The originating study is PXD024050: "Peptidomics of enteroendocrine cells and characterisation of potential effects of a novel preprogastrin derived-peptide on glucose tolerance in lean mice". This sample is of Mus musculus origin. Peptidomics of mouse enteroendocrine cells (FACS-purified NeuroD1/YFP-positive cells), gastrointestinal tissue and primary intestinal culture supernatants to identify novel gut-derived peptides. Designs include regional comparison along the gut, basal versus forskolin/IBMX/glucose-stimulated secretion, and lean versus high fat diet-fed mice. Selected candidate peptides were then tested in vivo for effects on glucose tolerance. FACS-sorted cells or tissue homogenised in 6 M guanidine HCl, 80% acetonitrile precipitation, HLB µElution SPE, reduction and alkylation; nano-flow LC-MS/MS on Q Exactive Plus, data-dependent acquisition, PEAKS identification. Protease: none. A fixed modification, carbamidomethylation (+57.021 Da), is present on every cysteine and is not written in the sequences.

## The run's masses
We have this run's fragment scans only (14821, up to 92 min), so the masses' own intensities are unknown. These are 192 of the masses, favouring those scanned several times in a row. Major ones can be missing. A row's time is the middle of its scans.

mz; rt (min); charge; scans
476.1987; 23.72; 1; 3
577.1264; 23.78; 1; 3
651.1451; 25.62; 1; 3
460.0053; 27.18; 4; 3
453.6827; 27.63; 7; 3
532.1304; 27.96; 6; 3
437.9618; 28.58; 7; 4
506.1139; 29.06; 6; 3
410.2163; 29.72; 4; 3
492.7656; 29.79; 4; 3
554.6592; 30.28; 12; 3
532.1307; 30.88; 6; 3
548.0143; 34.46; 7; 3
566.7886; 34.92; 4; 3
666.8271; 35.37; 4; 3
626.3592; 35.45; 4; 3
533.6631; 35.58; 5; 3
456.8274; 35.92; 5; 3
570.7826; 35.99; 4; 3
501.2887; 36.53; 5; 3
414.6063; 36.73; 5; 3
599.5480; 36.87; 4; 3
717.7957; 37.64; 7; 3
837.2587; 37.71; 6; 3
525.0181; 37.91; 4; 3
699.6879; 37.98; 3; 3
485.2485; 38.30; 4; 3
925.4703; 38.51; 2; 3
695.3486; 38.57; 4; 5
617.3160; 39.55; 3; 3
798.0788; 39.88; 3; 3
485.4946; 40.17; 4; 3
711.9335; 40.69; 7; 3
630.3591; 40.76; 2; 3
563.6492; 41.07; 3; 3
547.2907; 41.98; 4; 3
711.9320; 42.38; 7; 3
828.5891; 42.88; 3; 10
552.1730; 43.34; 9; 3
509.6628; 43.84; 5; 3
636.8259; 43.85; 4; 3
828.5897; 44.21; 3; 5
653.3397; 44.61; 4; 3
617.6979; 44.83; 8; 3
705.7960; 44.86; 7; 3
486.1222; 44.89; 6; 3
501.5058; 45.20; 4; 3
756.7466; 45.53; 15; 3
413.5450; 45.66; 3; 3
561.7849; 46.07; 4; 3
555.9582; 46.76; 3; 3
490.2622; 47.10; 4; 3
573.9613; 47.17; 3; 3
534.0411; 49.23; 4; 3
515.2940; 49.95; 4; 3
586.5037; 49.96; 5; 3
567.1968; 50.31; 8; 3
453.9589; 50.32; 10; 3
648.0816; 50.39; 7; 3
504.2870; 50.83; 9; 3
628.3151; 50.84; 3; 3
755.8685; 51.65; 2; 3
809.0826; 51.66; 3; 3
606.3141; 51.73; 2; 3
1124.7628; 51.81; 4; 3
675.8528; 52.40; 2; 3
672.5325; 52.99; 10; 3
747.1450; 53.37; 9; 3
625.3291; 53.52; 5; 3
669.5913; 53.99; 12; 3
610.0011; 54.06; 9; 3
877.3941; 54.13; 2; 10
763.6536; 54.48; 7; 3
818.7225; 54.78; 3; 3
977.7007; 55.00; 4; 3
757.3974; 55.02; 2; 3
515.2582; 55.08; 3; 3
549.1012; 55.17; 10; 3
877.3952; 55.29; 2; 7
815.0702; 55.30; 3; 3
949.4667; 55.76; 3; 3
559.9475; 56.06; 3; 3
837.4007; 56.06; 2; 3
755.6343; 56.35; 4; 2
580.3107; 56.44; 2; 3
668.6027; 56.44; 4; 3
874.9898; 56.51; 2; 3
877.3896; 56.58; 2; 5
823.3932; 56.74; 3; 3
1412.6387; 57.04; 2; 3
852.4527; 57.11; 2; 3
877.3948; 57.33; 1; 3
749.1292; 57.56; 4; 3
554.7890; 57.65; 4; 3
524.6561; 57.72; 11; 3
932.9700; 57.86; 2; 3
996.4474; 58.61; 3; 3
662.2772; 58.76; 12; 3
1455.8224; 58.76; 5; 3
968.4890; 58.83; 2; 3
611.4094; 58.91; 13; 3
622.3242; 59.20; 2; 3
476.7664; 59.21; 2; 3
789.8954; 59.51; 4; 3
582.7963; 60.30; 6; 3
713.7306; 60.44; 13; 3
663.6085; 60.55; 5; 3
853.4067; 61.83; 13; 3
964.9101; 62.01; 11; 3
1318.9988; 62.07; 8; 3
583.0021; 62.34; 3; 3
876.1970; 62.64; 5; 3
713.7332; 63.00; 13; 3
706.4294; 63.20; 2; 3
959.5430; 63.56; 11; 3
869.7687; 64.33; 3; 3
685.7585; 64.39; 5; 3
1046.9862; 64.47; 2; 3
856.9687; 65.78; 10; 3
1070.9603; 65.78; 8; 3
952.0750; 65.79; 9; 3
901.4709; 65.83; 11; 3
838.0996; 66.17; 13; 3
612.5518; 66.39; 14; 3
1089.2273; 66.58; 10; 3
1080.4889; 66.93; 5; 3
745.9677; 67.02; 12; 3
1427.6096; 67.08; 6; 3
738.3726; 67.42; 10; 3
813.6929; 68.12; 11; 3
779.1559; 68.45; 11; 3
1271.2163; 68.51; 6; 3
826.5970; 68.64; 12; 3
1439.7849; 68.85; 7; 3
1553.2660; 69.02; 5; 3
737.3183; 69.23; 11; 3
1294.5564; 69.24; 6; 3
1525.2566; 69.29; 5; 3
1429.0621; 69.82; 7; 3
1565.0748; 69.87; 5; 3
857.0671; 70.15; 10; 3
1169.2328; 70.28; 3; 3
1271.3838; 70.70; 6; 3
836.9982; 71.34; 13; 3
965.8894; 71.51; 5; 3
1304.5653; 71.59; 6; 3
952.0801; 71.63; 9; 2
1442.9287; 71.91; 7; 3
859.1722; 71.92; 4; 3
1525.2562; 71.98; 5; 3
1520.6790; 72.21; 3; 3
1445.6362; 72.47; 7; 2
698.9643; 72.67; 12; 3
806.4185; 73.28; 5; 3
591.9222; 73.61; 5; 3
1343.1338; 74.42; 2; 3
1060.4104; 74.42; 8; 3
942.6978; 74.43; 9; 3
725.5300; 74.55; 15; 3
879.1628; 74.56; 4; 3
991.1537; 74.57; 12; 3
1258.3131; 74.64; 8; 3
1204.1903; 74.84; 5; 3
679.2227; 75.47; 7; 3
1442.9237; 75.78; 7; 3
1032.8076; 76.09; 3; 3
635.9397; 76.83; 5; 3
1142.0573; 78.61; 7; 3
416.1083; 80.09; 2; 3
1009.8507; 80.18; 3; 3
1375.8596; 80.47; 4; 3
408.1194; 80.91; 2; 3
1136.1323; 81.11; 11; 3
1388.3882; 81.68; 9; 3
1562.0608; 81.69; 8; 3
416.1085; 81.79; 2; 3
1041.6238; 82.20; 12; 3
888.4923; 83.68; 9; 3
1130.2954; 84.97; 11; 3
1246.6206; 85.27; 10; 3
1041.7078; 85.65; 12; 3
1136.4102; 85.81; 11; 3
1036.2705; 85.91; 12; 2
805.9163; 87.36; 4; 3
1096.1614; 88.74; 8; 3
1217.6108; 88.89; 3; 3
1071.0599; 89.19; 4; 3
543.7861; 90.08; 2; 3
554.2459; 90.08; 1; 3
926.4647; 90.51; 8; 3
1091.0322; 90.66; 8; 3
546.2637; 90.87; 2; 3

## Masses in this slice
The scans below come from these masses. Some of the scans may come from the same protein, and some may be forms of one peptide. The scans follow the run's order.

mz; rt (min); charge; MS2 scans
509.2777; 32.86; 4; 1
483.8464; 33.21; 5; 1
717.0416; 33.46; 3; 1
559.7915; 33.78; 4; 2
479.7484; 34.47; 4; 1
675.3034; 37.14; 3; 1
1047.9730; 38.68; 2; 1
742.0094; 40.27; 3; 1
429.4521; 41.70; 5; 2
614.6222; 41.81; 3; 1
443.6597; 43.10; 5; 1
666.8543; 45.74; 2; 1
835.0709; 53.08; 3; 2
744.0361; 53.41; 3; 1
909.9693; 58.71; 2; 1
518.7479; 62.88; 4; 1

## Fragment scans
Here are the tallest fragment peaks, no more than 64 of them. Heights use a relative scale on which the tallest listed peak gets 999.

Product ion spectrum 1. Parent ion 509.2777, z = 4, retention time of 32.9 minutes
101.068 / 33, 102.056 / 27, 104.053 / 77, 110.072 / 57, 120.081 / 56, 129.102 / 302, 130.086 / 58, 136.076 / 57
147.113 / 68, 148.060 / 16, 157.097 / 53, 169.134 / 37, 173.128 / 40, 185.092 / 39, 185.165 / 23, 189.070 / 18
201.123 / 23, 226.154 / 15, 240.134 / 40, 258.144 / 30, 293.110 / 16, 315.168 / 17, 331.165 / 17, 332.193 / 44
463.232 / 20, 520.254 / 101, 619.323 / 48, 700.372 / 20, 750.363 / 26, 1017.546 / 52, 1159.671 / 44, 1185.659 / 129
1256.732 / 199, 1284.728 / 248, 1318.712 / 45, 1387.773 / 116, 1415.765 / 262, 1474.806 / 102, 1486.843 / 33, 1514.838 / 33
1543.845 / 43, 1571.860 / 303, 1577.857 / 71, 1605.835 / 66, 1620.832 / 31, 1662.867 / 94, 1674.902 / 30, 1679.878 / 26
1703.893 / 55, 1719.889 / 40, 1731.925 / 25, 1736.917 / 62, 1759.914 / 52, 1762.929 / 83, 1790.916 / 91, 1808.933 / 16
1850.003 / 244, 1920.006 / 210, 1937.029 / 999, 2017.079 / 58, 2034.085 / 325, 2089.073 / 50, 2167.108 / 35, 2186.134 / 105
Best candidate: PSIVGRPRHQGVMVGMGQK
Confidence: high
Ion assignments: y1 147.113, y3 332.193, y4 463.232, y5 520.254, y6 619.323, y7 750.363, y16 1736.917, y17 1850.003, y18 1937.029, b2 185.092, b11 1185.659, b12 1284.728, b13 1415.765, b14 1514.838, b15 1571.860, b17 1759.914, y1-H2O 129.102, y1-NH3 130.086, y2-NH3 258.144, y3-NH3 315.168, y15-NH3 1620.832, y16-NH3 1719.889, y18-NH3 1920.006, a2 157.097, a12 1256.732, a13 1387.773, a14 1486.843, a17 1731.925, prec(2+) 1017.546, prec 2034.085, SI-CO internal 173.128, GM internal 189.070, SI internal 201.123, immonium M 104.053, immonium H 110.072

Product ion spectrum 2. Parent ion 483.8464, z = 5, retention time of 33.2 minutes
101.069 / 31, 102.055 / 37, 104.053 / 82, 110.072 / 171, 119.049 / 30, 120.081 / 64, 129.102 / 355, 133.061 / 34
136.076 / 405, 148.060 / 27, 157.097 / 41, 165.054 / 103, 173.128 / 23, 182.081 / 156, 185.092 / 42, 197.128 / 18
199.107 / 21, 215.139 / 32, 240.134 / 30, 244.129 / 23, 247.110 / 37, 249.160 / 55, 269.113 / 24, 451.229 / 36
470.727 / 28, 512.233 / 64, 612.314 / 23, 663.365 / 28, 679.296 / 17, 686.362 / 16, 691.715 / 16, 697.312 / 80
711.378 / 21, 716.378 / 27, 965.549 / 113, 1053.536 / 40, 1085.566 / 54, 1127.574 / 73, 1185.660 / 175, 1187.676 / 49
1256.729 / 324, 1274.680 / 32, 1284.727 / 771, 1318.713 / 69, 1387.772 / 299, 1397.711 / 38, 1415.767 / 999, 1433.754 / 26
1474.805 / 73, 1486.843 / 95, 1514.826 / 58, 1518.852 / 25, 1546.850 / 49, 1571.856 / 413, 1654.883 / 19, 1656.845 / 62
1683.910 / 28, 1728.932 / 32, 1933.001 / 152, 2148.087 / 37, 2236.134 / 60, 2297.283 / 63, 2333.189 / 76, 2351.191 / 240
Relative to scan 1, this peptide measures about 381.11 Da heavier. Recurring here: scan 1's b2, b11, b12, b13, b14 and b15.
Best candidate: PSIVGRPRHQGVMVGM(ox)GQKDSY
Confidence: low
Other possibilities: PSIVGRPRHQGVM(ox)VGMGQKDSY (very low)
The peaks do not settle the modification site.
Ion assignments, assuming the first: y1 182.081, y2 269.113, y4 512.233, y6 697.312, b2 185.092, b11 1185.660, b12 1284.727, b13 1415.767, b14 1514.826, b15 1571.856, b16-CH4SO 1654.883, a2 157.097, a12 1256.729, a13 1387.772, a14 1486.843, KD internal 244.129, immonium M 104.053, immonium H 110.072, immonium Y 136.076

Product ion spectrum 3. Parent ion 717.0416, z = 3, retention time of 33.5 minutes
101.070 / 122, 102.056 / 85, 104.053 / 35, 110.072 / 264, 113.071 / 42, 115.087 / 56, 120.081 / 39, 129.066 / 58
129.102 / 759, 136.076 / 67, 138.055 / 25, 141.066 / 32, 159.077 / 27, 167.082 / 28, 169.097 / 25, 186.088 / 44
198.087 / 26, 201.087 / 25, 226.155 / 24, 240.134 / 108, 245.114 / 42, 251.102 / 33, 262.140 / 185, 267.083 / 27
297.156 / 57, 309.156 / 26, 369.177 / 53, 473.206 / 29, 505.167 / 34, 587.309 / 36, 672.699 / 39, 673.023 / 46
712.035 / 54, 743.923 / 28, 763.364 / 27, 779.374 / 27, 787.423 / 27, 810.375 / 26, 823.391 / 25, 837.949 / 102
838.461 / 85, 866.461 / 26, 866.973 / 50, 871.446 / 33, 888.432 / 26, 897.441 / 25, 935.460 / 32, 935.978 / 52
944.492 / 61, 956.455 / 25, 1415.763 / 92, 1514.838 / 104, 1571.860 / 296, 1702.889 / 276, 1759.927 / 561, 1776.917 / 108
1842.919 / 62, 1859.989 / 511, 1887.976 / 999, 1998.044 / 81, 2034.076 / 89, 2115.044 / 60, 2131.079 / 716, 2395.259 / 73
Compared with scan 1, the neutral mass is about 115.02 Da heavier. Shared peaks include that scan's b13, b14, b15 and b17. Shifted by that mass: scan 1's y1 to 262.140 (y2 here).
Best candidate: PSIVGRPRHQGVMVGMGQKD
Confidence: low
Ion assignments: y2 262.140, b13 1415.763, b14 1514.838, b15 1571.860, b16 1702.889, b17 1759.927, b18 1887.976, b18(2+) 944.492, y2-NH3 245.114, b2-H2O 167.082, b18-NH3(2+) 935.978, a18 1859.989, QG internal 186.088, immonium Q 101.070, immonium M 104.053, immonium H 110.072

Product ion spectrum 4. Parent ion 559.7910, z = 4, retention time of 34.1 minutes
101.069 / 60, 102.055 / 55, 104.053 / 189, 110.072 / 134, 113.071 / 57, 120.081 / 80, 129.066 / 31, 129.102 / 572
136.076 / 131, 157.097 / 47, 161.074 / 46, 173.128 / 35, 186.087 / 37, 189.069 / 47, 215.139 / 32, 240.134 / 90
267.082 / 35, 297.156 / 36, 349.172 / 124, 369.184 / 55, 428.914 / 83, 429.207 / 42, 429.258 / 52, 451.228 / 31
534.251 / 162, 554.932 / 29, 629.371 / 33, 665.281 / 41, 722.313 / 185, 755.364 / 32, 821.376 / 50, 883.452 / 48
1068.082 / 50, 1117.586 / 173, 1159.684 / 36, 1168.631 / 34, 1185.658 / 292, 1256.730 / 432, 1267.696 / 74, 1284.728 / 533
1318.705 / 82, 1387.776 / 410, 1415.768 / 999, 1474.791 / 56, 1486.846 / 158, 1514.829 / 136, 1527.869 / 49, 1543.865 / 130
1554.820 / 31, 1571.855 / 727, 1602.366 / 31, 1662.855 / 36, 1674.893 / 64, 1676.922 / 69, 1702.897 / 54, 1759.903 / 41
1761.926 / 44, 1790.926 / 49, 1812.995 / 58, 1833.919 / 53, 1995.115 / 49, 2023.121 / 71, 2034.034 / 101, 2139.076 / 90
Compared with scan 1, the neutral mass is about 202.05 Da heavier. Recurring here: that scan's b11, b12, b13, b14, b15 and b17. Shifted by that mass: scan 1's y1 to 349.172 (y3 here), y3 to 534.251 (y5 here), y5 to 722.313 (y7 here), y6 to 821.376 (y8 here), y18 to 2139.076 (y20 here).
Best candidate: PSIVGRPRHQGVMVGMGQKDS
Confidence: fairly high
Ion assignments: y3 349.172, y5 534.251, y7 722.313, y8 821.376, y20 2139.076, b11 1185.658, b12 1284.728, b12(3+) 428.914, b13 1415.768, b14 1514.829, b15 1571.855, b16 1702.897, b17 1759.903, y19-H2O 2034.034, b11-NH3 1168.631, b12-NH3 1267.696, b15-NH3 1554.820, a2 157.097, a12 1256.730, a13 1387.776, a14 1486.846, a15 1543.865, a16 1674.893, GM-CO internal 161.074, QG internal 186.087, GM internal 189.069, GQKD internal 429.207, immonium M 104.053, immonium H 110.072

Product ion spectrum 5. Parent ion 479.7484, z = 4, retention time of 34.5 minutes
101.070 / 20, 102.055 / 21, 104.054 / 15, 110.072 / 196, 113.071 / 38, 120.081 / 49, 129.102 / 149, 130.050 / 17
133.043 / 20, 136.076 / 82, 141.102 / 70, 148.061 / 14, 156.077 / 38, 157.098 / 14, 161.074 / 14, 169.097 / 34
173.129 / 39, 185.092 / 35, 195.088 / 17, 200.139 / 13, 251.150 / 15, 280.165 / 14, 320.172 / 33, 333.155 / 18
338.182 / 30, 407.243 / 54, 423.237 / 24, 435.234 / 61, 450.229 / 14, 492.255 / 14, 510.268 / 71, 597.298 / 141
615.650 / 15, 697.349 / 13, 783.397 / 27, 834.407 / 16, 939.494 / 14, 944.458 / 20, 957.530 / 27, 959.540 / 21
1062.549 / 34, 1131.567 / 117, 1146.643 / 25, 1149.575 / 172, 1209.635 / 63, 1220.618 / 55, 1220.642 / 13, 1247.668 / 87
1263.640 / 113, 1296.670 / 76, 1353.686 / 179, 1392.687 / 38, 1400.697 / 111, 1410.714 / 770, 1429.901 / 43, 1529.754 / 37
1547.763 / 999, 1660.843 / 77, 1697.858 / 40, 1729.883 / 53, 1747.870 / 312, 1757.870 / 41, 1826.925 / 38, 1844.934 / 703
Best candidate: APSIHGGSGGRGVSVSSTRF
Confidence: high
Ion assignments: y3 423.237, y4 510.268, y5 597.298, y7 783.397, y9 939.494, y12 1209.635, y13 1296.670, y14 1353.686, y15 1410.714, y16 1547.763, y17 1660.843, y18 1747.870, y19 1844.934, y19(3+) 615.650, b2 169.097, b14 1220.618, y4-H2O 492.255, y15-H2O 1392.687, y15-NH3(2+) 697.349, y16-H2O 1529.754, y18-H2O 1729.883, y19-H2O 1826.925, a2 141.102, GV-CO internal 129.102, GV internal 157.098, PS internal 185.092, HG internal 195.088, IH internal 251.150, SIH-H2O internal 320.172, SIH internal 338.182, PSIH internal 435.234, immonium H 110.072, immonium F 120.081

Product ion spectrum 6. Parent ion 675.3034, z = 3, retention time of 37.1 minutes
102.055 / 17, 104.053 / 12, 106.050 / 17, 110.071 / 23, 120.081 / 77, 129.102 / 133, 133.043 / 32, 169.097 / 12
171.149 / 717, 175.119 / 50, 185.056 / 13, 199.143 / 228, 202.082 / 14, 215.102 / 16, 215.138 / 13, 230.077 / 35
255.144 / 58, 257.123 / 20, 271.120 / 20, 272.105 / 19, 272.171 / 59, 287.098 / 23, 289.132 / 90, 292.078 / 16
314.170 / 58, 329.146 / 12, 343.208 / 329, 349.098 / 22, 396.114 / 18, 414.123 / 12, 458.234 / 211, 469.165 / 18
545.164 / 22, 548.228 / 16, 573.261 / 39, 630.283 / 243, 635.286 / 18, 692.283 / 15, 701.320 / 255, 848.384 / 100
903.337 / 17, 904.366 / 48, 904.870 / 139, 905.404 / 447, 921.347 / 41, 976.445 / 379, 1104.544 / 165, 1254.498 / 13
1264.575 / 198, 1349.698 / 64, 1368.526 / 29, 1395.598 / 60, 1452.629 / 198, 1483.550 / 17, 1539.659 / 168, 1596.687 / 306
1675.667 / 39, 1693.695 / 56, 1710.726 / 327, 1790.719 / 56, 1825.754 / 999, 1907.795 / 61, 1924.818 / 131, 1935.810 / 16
Best candidate: VVDNGSGMCKAGFAGDDAPR
Confidence: high
Ion assignments: y1 175.119, y2 272.171, y3 343.208, y4 458.234, y5 573.261, y6 630.283, y7 701.320, y8 848.384, y9 905.404, y10 976.445, y11 1104.544, y12 1264.575, y13 1395.598, y14 1452.629, y15 1539.659, y16 1596.687, y17 1710.726, y18 1825.754, y19 1924.818, b2 199.143, b3 314.170, y2-NH3 255.144, y17-NH3 1693.695, y18-NH3(2+) 904.870, y19-NH3 1907.795, b9-NH3 903.337, a2 171.149, AP internal 169.097, GSG internal 202.082, VD internal 215.102, DN internal 230.077, DNG internal 287.098, CK internal 289.132, MC internal 292.078, VDN internal 329.146, GMC internal 349.098, immonium M 104.053, immonium F 120.081, immonium C(cam) 133.043

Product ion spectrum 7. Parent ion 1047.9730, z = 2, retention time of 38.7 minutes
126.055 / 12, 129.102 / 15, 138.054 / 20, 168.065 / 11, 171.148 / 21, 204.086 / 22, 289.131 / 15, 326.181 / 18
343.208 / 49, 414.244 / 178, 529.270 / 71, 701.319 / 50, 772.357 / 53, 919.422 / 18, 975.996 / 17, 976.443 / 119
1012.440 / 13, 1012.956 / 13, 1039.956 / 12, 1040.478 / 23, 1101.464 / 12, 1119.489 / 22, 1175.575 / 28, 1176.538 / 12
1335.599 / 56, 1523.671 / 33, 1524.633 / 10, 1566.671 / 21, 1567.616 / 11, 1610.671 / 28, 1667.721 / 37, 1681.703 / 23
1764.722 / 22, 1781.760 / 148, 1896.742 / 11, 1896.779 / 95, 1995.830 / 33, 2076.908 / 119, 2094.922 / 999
Against scan 6, this peptide measures about 71.04 Da heavier. Moved by the same mass: scan 6's y2 to 343.208 (y3 here), y3 to 414.244 (y4 here), y4 to 529.270 (y5 here), y6 to 701.319 (y7 here), y7 to 772.357 (y8 here).
Best candidate: VVDNGSGMCKAGFAGDDAPRA
Confidence: high
Ion assignments: y3 343.208, y4 414.244, y5 529.270, y7 701.319, y8 772.357, y9 919.422, y10 976.443, y12 1175.575, y13 1335.599, y15 1523.671, y17 1667.721, y18 1781.760, y19 1896.779, b11 1119.489, b16 1566.671, y3-NH3 326.181, y18-NH3 1764.722, a2 171.148, prec 2094.922, CK internal 289.131

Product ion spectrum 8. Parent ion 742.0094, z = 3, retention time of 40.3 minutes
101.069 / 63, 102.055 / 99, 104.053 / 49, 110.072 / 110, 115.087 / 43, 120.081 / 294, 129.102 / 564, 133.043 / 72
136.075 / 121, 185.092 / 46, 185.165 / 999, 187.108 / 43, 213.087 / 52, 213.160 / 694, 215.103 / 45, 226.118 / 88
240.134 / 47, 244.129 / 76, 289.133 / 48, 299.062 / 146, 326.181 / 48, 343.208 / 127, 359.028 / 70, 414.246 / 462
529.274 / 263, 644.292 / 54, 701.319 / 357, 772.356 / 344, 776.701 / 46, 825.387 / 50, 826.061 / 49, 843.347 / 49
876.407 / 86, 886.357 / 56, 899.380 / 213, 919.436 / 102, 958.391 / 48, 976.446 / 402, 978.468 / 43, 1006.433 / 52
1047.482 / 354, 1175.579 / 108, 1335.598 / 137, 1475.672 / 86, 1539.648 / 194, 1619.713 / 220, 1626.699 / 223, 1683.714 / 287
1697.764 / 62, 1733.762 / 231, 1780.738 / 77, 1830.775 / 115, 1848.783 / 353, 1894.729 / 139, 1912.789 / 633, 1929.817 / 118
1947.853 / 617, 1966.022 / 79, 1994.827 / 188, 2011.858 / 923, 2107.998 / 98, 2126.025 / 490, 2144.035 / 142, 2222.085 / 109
Against scan 7, this peptide measures about 129.07 Da heavier. Shared peaks include that scan's y3, y4, y5, y7, y8, y10, y12 and y13.
Best candidate: LVVDNGSGM(ox)CKAGFAGDDAPRA
Confidence: high
Ion assignments: y3 343.208, y4 414.246, y5 529.274, y7 701.319, y8 772.356, y10 976.446, y11 1047.482, y12 1175.579, y13 1335.598, y16 1626.699, y17 1683.714, y18(2+) 899.380, y19 1912.789, y20 2011.858, y20(2+) 1006.433, b2 213.160, y3-NH3 326.181, y15-CH4SO 1475.672, y17-CH4SO 1619.713, y18-CH4SO 1733.762, y18-NH3 1780.738, y19-CH4SO 1848.783, y20-CH4SO 1947.853, y20-NH3 1994.827, a2 185.165, VD-CO internal 187.108, VD internal 215.103, CK internal 289.133, immonium M 104.053, immonium F 120.081, immonium C(cam) 133.043

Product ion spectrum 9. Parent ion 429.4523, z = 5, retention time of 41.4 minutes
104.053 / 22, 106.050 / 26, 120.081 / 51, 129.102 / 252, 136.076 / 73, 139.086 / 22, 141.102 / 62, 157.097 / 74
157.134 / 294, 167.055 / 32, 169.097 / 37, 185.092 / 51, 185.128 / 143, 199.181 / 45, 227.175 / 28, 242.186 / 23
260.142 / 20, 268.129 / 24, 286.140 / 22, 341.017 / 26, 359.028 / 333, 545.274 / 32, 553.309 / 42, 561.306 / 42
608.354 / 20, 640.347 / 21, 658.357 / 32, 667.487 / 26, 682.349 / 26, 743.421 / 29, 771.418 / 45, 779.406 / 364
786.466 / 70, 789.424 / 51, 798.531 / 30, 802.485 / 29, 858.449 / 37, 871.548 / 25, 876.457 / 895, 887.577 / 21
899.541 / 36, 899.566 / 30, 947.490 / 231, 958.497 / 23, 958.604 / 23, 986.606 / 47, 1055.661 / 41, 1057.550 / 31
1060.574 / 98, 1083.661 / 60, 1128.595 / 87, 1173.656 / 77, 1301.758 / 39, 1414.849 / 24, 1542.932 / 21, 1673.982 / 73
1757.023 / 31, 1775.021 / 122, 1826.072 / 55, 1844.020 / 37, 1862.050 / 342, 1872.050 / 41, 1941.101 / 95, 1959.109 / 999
Best candidate: LAPSTMKIKIIAPPERKYS
Confidence: high
Ion assignments: y1 106.050, y4 553.309, y5 682.349, y6 779.406, y7 876.457, y8 947.490, y9 1060.574, y10 1173.656, y11 1301.758, y12 1414.849, y13 1542.932, y14 1673.982, y15 1775.021, y16 1862.050, y17 1959.109, b2 185.128, b10 1083.661, y7-H2O 858.449, y15-H2O 1757.023, y16-H2O 1844.020, y17-H2O 1941.101, a2 157.134, a10 1055.661, AP-CO internal 141.102, PS-CO internal 157.097, AP internal 169.097, PS internal 185.092, II-CO internal 199.181, II internal 227.175, KI internal 242.186, MK internal 260.142, PST-H2O internal 268.129, PST internal 286.140, PSTMK internal 545.274, PPERK internal 608.354, PSTMKI internal 658.357, PPERKY internal 771.418, immonium M 104.053, immonium Y 136.076

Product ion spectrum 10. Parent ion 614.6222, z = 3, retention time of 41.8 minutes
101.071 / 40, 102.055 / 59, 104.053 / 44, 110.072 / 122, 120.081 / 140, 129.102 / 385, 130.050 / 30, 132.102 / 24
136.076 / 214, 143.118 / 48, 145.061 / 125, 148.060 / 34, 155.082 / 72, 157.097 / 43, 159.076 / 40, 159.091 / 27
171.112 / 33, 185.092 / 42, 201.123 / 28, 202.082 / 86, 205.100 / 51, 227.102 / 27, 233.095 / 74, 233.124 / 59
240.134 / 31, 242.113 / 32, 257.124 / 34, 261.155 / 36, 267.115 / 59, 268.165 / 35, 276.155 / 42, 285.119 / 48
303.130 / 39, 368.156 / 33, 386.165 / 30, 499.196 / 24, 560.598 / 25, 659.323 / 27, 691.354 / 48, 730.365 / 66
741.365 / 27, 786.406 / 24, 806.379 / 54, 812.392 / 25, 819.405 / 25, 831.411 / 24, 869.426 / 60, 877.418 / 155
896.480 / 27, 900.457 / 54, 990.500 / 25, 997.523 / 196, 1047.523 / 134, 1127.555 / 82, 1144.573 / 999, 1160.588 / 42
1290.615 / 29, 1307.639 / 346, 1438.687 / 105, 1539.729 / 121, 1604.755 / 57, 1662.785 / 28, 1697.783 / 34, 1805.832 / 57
Best candidate: SGGTTMYPGIADRMQKE
Confidence: high
Ion assignments: y1 148.060, y2 276.155, y5 691.354, y6 806.379, y7 877.418, y8 990.500, y9 1047.523, y10 1144.573, y11 1307.639, y12 1438.687, y13 1539.729, y15 1697.783, b2 145.061, b3 202.082, b4 303.130, y1-H2O 130.050, y10-NH3 1127.555, y11-NH3 1290.615, b4-H2O 285.119, b5-H2O 386.165, GI-CO internal 143.118, PG internal 155.082, GT internal 159.076, GI internal 171.112, TM-CO internal 205.100, TM internal 233.095, PGI internal 268.165, immonium Q 101.071, immonium E 102.055, immonium M 104.053, immonium Y 136.076

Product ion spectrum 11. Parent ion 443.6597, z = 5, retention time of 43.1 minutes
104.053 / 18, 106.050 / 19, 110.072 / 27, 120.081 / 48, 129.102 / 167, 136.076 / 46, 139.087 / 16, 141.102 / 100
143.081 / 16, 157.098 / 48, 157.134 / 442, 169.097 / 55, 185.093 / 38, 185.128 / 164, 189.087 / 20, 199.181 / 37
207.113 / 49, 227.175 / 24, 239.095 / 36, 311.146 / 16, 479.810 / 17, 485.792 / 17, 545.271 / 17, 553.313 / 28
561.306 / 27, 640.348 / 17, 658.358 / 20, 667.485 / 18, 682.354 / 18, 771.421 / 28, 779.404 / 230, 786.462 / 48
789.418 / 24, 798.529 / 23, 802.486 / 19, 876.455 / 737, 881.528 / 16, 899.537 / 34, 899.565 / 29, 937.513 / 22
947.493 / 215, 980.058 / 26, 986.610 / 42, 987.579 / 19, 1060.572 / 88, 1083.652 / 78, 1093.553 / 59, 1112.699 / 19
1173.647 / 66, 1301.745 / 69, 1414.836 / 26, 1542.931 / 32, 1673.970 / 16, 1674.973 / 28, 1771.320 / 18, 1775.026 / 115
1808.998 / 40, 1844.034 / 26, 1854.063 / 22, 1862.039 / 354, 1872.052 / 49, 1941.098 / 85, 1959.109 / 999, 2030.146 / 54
Against scan 9, this peptide measures about 71.04 Da heavier. Shared peaks include that scan's y10, y11, y12, y13, y14, y15, y16 and y17.
Best candidate: ALAPSTMKIKIIAPPERKYS
Confidence: high
Ion assignments: y1 106.050, y4 553.313, y5 682.354, y6 779.404, y7 876.455, y8 947.493, y9 1060.572, y10 1173.647, y11 1301.745, y12 1414.836, y13 1542.931, y14 1673.970, y15 1775.026, y16 1862.039, y17 1959.109, y17(2+) 980.058, y18 2030.146, b2 185.128, y16-H2O 1844.034, y17-H2O 1941.098, a2 157.134, AP-CO internal 141.102, PS-CO internal 157.098, AP internal 169.097, PS internal 185.093, ST internal 189.087, II-CO internal 199.181, II internal 227.175, PSTMK internal 545.271, PSTMKI internal 658.358, immonium M 104.053, immonium Y 136.076, y14 iso1 1674.973

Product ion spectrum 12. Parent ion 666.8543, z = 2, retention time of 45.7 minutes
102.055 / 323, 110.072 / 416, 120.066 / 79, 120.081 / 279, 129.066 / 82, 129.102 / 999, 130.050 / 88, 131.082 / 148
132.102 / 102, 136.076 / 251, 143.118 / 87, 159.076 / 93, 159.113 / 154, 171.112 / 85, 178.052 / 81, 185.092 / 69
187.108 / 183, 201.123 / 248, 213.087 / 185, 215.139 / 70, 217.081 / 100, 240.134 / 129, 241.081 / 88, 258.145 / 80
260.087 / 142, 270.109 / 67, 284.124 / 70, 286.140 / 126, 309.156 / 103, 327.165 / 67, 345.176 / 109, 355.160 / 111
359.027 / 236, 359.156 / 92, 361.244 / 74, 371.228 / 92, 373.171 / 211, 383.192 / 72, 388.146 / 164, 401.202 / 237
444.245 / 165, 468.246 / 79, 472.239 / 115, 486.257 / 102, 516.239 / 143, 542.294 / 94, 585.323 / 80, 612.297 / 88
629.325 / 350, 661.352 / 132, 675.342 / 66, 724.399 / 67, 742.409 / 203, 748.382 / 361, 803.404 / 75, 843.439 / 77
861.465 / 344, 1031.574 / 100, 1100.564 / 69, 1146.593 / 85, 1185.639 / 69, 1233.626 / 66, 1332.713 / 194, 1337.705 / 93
Best candidate: VSDGLLSGNEKIT
Confidence: high
Ion assignments: y1 120.066, y3 361.244, y6 661.352, y7 748.382, y8 861.465, y10 1031.574, y11 1146.593, y12 1233.626, b2 187.108, b4 359.156, b5 472.239, b6 585.323, b11 1100.564, y1-H2O 102.055, y2-H2O 215.139, b3-H2O 284.124, a2 159.113, a5 444.245, LSG-H2O internal 240.134, LSG internal 258.145, SDG internal 260.087, DGL internal 286.140, EKI internal 371.228, SDGL internal 373.171, SGNE internal 388.146

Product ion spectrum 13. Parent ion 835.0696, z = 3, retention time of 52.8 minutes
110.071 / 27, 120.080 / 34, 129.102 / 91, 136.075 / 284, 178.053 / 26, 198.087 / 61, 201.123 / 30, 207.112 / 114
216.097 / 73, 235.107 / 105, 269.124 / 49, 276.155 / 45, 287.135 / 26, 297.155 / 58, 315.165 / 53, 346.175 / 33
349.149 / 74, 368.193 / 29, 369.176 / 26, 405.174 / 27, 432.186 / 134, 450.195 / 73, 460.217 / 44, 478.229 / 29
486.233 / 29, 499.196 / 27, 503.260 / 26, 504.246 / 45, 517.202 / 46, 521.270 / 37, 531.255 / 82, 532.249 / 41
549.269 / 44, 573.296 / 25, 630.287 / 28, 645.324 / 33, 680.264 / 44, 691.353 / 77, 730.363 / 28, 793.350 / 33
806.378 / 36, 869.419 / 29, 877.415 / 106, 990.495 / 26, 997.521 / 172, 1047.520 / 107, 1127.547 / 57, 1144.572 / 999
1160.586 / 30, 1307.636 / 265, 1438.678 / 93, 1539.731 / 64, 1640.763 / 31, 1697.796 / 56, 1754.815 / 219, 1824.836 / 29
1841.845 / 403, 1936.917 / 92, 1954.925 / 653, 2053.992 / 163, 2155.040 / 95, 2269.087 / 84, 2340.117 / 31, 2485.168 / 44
Relative to scan 10, this peptide measures about 661.34 Da heavier. Recurring here: that scan's y6, y7, y8, y9, y10, y11, y12 and y13.
Best candidate: YANTVLSGGTTMYPGIADRMQKE
Confidence: high
Ion assignments: y2 276.155, y5 691.353, y5(2+) 346.175, y6 806.378, y7 877.415, y8 990.495, y9 1047.520, y10 1144.572, y11 1307.636, y12 1438.678, y13 1539.731, y14 1640.763, y16 1754.815, y17 1841.845, y18 1954.925, y19 2053.992, y20 2155.040, y21 2269.087, y22 2340.117, b2 235.107, b3 349.149, b4 450.195, b5 549.269, b17 1697.796, y10-NH3 1127.547, y18-H2O 1936.917, b4-H2O 432.186, b5-H2O 531.255, b6-NH3 645.324, a2 207.112, a5 521.270, NT-H2O internal 198.087, TV internal 201.123, NT internal 216.097, ANT-H2O internal 269.124, ANT internal 287.135, NTV-H2O internal 297.155, NTV internal 315.165, immonium Y 136.075

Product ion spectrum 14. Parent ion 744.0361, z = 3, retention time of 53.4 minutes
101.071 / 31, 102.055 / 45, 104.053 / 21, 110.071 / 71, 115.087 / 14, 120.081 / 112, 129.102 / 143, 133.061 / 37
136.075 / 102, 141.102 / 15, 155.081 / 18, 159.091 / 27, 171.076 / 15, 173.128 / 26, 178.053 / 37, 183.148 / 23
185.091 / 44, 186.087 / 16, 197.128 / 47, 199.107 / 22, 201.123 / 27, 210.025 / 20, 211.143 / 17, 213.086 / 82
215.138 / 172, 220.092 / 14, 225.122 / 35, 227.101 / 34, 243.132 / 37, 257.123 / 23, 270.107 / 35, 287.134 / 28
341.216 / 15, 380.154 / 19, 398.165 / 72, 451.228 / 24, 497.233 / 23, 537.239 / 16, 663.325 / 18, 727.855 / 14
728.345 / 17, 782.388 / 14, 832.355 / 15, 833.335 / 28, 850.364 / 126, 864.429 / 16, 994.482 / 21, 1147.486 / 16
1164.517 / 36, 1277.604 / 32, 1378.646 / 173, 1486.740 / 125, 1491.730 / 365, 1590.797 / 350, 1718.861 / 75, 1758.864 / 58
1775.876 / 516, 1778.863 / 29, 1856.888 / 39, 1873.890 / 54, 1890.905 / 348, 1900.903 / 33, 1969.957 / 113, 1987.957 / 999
Best candidate: ELPDGQVITIGNERFRCPE
Confidence: high
Ion assignments: y7(2+) 497.233, y9 1164.517, y10 1277.604, y11 1378.646, y12 1491.730, y13 1590.797, y14 1718.861, y15 1775.876, y16 1890.905, y17 1987.957, y17(2+) 994.482, y17(3+) 663.325, b2 243.132, y2-H2O 227.101, y9-NH3 1147.486, y15-NH3 1758.864, y16-NH3 1873.890, y17-H2O 1969.957, b2-H2O 225.122, a1 102.055, a2 215.138, LP-CO internal 183.148, PD-CO internal 185.091, GQ internal 186.087, LP internal 211.143, PD internal 213.086, PDG internal 270.107, QVI internal 341.216, PDGQ internal 398.165, immonium Q 101.071, immonium F 120.081

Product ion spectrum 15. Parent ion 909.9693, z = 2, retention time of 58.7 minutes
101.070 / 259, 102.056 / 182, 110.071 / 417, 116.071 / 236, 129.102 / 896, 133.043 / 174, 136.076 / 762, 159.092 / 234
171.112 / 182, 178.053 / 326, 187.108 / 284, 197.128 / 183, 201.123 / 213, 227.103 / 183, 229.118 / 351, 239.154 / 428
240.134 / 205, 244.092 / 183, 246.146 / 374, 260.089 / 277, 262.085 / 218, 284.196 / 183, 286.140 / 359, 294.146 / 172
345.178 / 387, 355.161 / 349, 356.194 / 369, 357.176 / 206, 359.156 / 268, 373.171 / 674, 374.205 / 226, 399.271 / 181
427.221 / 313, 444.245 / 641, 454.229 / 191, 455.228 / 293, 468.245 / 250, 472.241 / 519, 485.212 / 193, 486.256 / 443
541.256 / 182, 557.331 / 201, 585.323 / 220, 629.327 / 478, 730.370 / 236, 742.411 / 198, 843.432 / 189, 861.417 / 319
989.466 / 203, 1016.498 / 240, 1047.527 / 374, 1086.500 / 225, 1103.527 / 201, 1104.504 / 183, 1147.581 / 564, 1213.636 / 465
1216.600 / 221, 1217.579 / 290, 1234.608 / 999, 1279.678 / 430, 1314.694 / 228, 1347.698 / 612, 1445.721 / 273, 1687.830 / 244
Relative to scan 12, the neutral mass is about 486.23 Da heavier. The peaks in common include scan 12's b2, b4, b5 and b6. Shifted by that mass: that scan's y6 to 1147.581 (y10 here), y7 to 1234.608 (y11 here), y8 to 1347.698 (y12 here).
Best candidate: VSDGLLSGNEKITMQNL
Confidence: high
Ion assignments: y2 246.146, y3 374.205, y10 1147.581, y11 1234.608, y12 1347.698, b2 187.108, b4 359.156, b5 472.241, b6 585.323, b9 843.432, b12 1213.636, b13 1314.694, b14 1445.721, b16 1687.830, y2-NH3 229.118, y3-H2O 356.194, y3-NH3 357.176, y11-H2O 1216.600, y11-NH3 1217.579, b5-H2O 454.229, a5 444.245, a6 557.331, SDG internal 260.089, GLL internal 284.196, DGL internal 286.140, SDGL internal 373.171, immonium Q 101.070, immonium E 102.056

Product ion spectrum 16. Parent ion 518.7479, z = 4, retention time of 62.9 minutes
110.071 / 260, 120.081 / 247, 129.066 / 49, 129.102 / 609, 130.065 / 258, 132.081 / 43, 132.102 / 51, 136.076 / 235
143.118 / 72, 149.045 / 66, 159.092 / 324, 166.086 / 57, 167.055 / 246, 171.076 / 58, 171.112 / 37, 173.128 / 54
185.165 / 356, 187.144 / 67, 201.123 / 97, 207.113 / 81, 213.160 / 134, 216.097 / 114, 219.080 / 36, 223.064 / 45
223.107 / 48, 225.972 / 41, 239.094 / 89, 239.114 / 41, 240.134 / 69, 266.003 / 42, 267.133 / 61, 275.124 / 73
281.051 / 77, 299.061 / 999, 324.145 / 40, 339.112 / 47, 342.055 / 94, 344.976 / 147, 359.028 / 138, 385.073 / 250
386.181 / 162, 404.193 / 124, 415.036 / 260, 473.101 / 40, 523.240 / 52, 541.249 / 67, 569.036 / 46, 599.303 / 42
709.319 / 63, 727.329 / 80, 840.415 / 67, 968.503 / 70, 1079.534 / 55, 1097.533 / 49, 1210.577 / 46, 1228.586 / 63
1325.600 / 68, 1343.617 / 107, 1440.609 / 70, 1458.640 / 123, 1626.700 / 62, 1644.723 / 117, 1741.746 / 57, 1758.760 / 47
Best candidate: IVTNWDDMEKIWHHTF
Confidence: high
Ion assignments: y1 166.086, y2 267.133, y3 404.193, y4 541.249, y5 727.329, y6 840.415, y7 968.503, y9 1228.586, y10 1343.617, y11 1458.640, y12 1644.723, y13 1758.760, b2 213.160, y3-H2O 386.181, y4-H2O 523.240, y5-H2O 709.319, y8-H2O 1079.534, y9-H2O 1210.577, y10-H2O 1325.600, y12-H2O 1626.700, y13-NH3 1741.746, a2 185.165, immonium H 110.071, immonium F 120.081, immonium W 159.092

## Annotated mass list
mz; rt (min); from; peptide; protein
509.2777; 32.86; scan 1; PSIVGRPRHQGVMVGMGQK; Actb (or a close relative)
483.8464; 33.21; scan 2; PSIVGRPRHQGVMVGM(ox)GQKDSY (site uncertain); Actb (or a close relative)
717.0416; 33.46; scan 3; PSIVGRPRHQGVMVGMGQKD (uncertain); Actb (or a close relative), if the peptide is right
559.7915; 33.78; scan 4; PSIVGRPRHQGVMVGMGQKDS; Actb (or a close relative)
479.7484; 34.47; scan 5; APSIHGGSGGRGVSVSSTRF; Krt19 (or a close relative)
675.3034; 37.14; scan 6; VVDNGSGMCKAGFAGDDAPR; Actb
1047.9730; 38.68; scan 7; VVDNGSGMCKAGFAGDDAPRA; Actb
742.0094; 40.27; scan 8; LVVDNGSGM(ox)CKAGFAGDDAPRA; Actb
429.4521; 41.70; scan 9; LAPSTMKIKIIAPPERKYS; Actb (or a close relative)
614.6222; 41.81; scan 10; SGGTTMYPGIADRMQKE; Actb (or a close relative)
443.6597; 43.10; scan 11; ALAPSTMKIKIIAPPERKYS; Actb (or a close relative)
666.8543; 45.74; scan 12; VSDGLLSGNEKIT; Krt19 (or a close relative)
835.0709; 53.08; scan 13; YANTVLSGGTTMYPGIADRMQKE; Actb (or a close relative)
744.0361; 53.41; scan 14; ELPDGQVITIGNERFRCPE; Actb (or a close relative)
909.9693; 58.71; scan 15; VSDGLLSGNEKITMQNL; Krt19 (or a close relative)
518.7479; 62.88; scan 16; IVTNWDDMEKIWHHTF; Actb (or a close relative)

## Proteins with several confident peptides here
- Scans 1, 2, 4, 6, 7, 8, 9, 10, 11, 13, 14 and 16: 12 peptides of Actin, cytoplasmic 1 (Actb, P60710). These scans cover residues 8-29, 32-53, 75-90, 241-259, 294-316 and 319-338 of its 375 residues. 9 of the peptides could also come from a close relative. Scan 3 may belong here too.
- Scans 5, 12 and 15: 3 peptides of Keratin, type I cytoskeletal 19 (Krt19, P19001). These scans cover residues 33-52 and 74-90 of its 403 residues.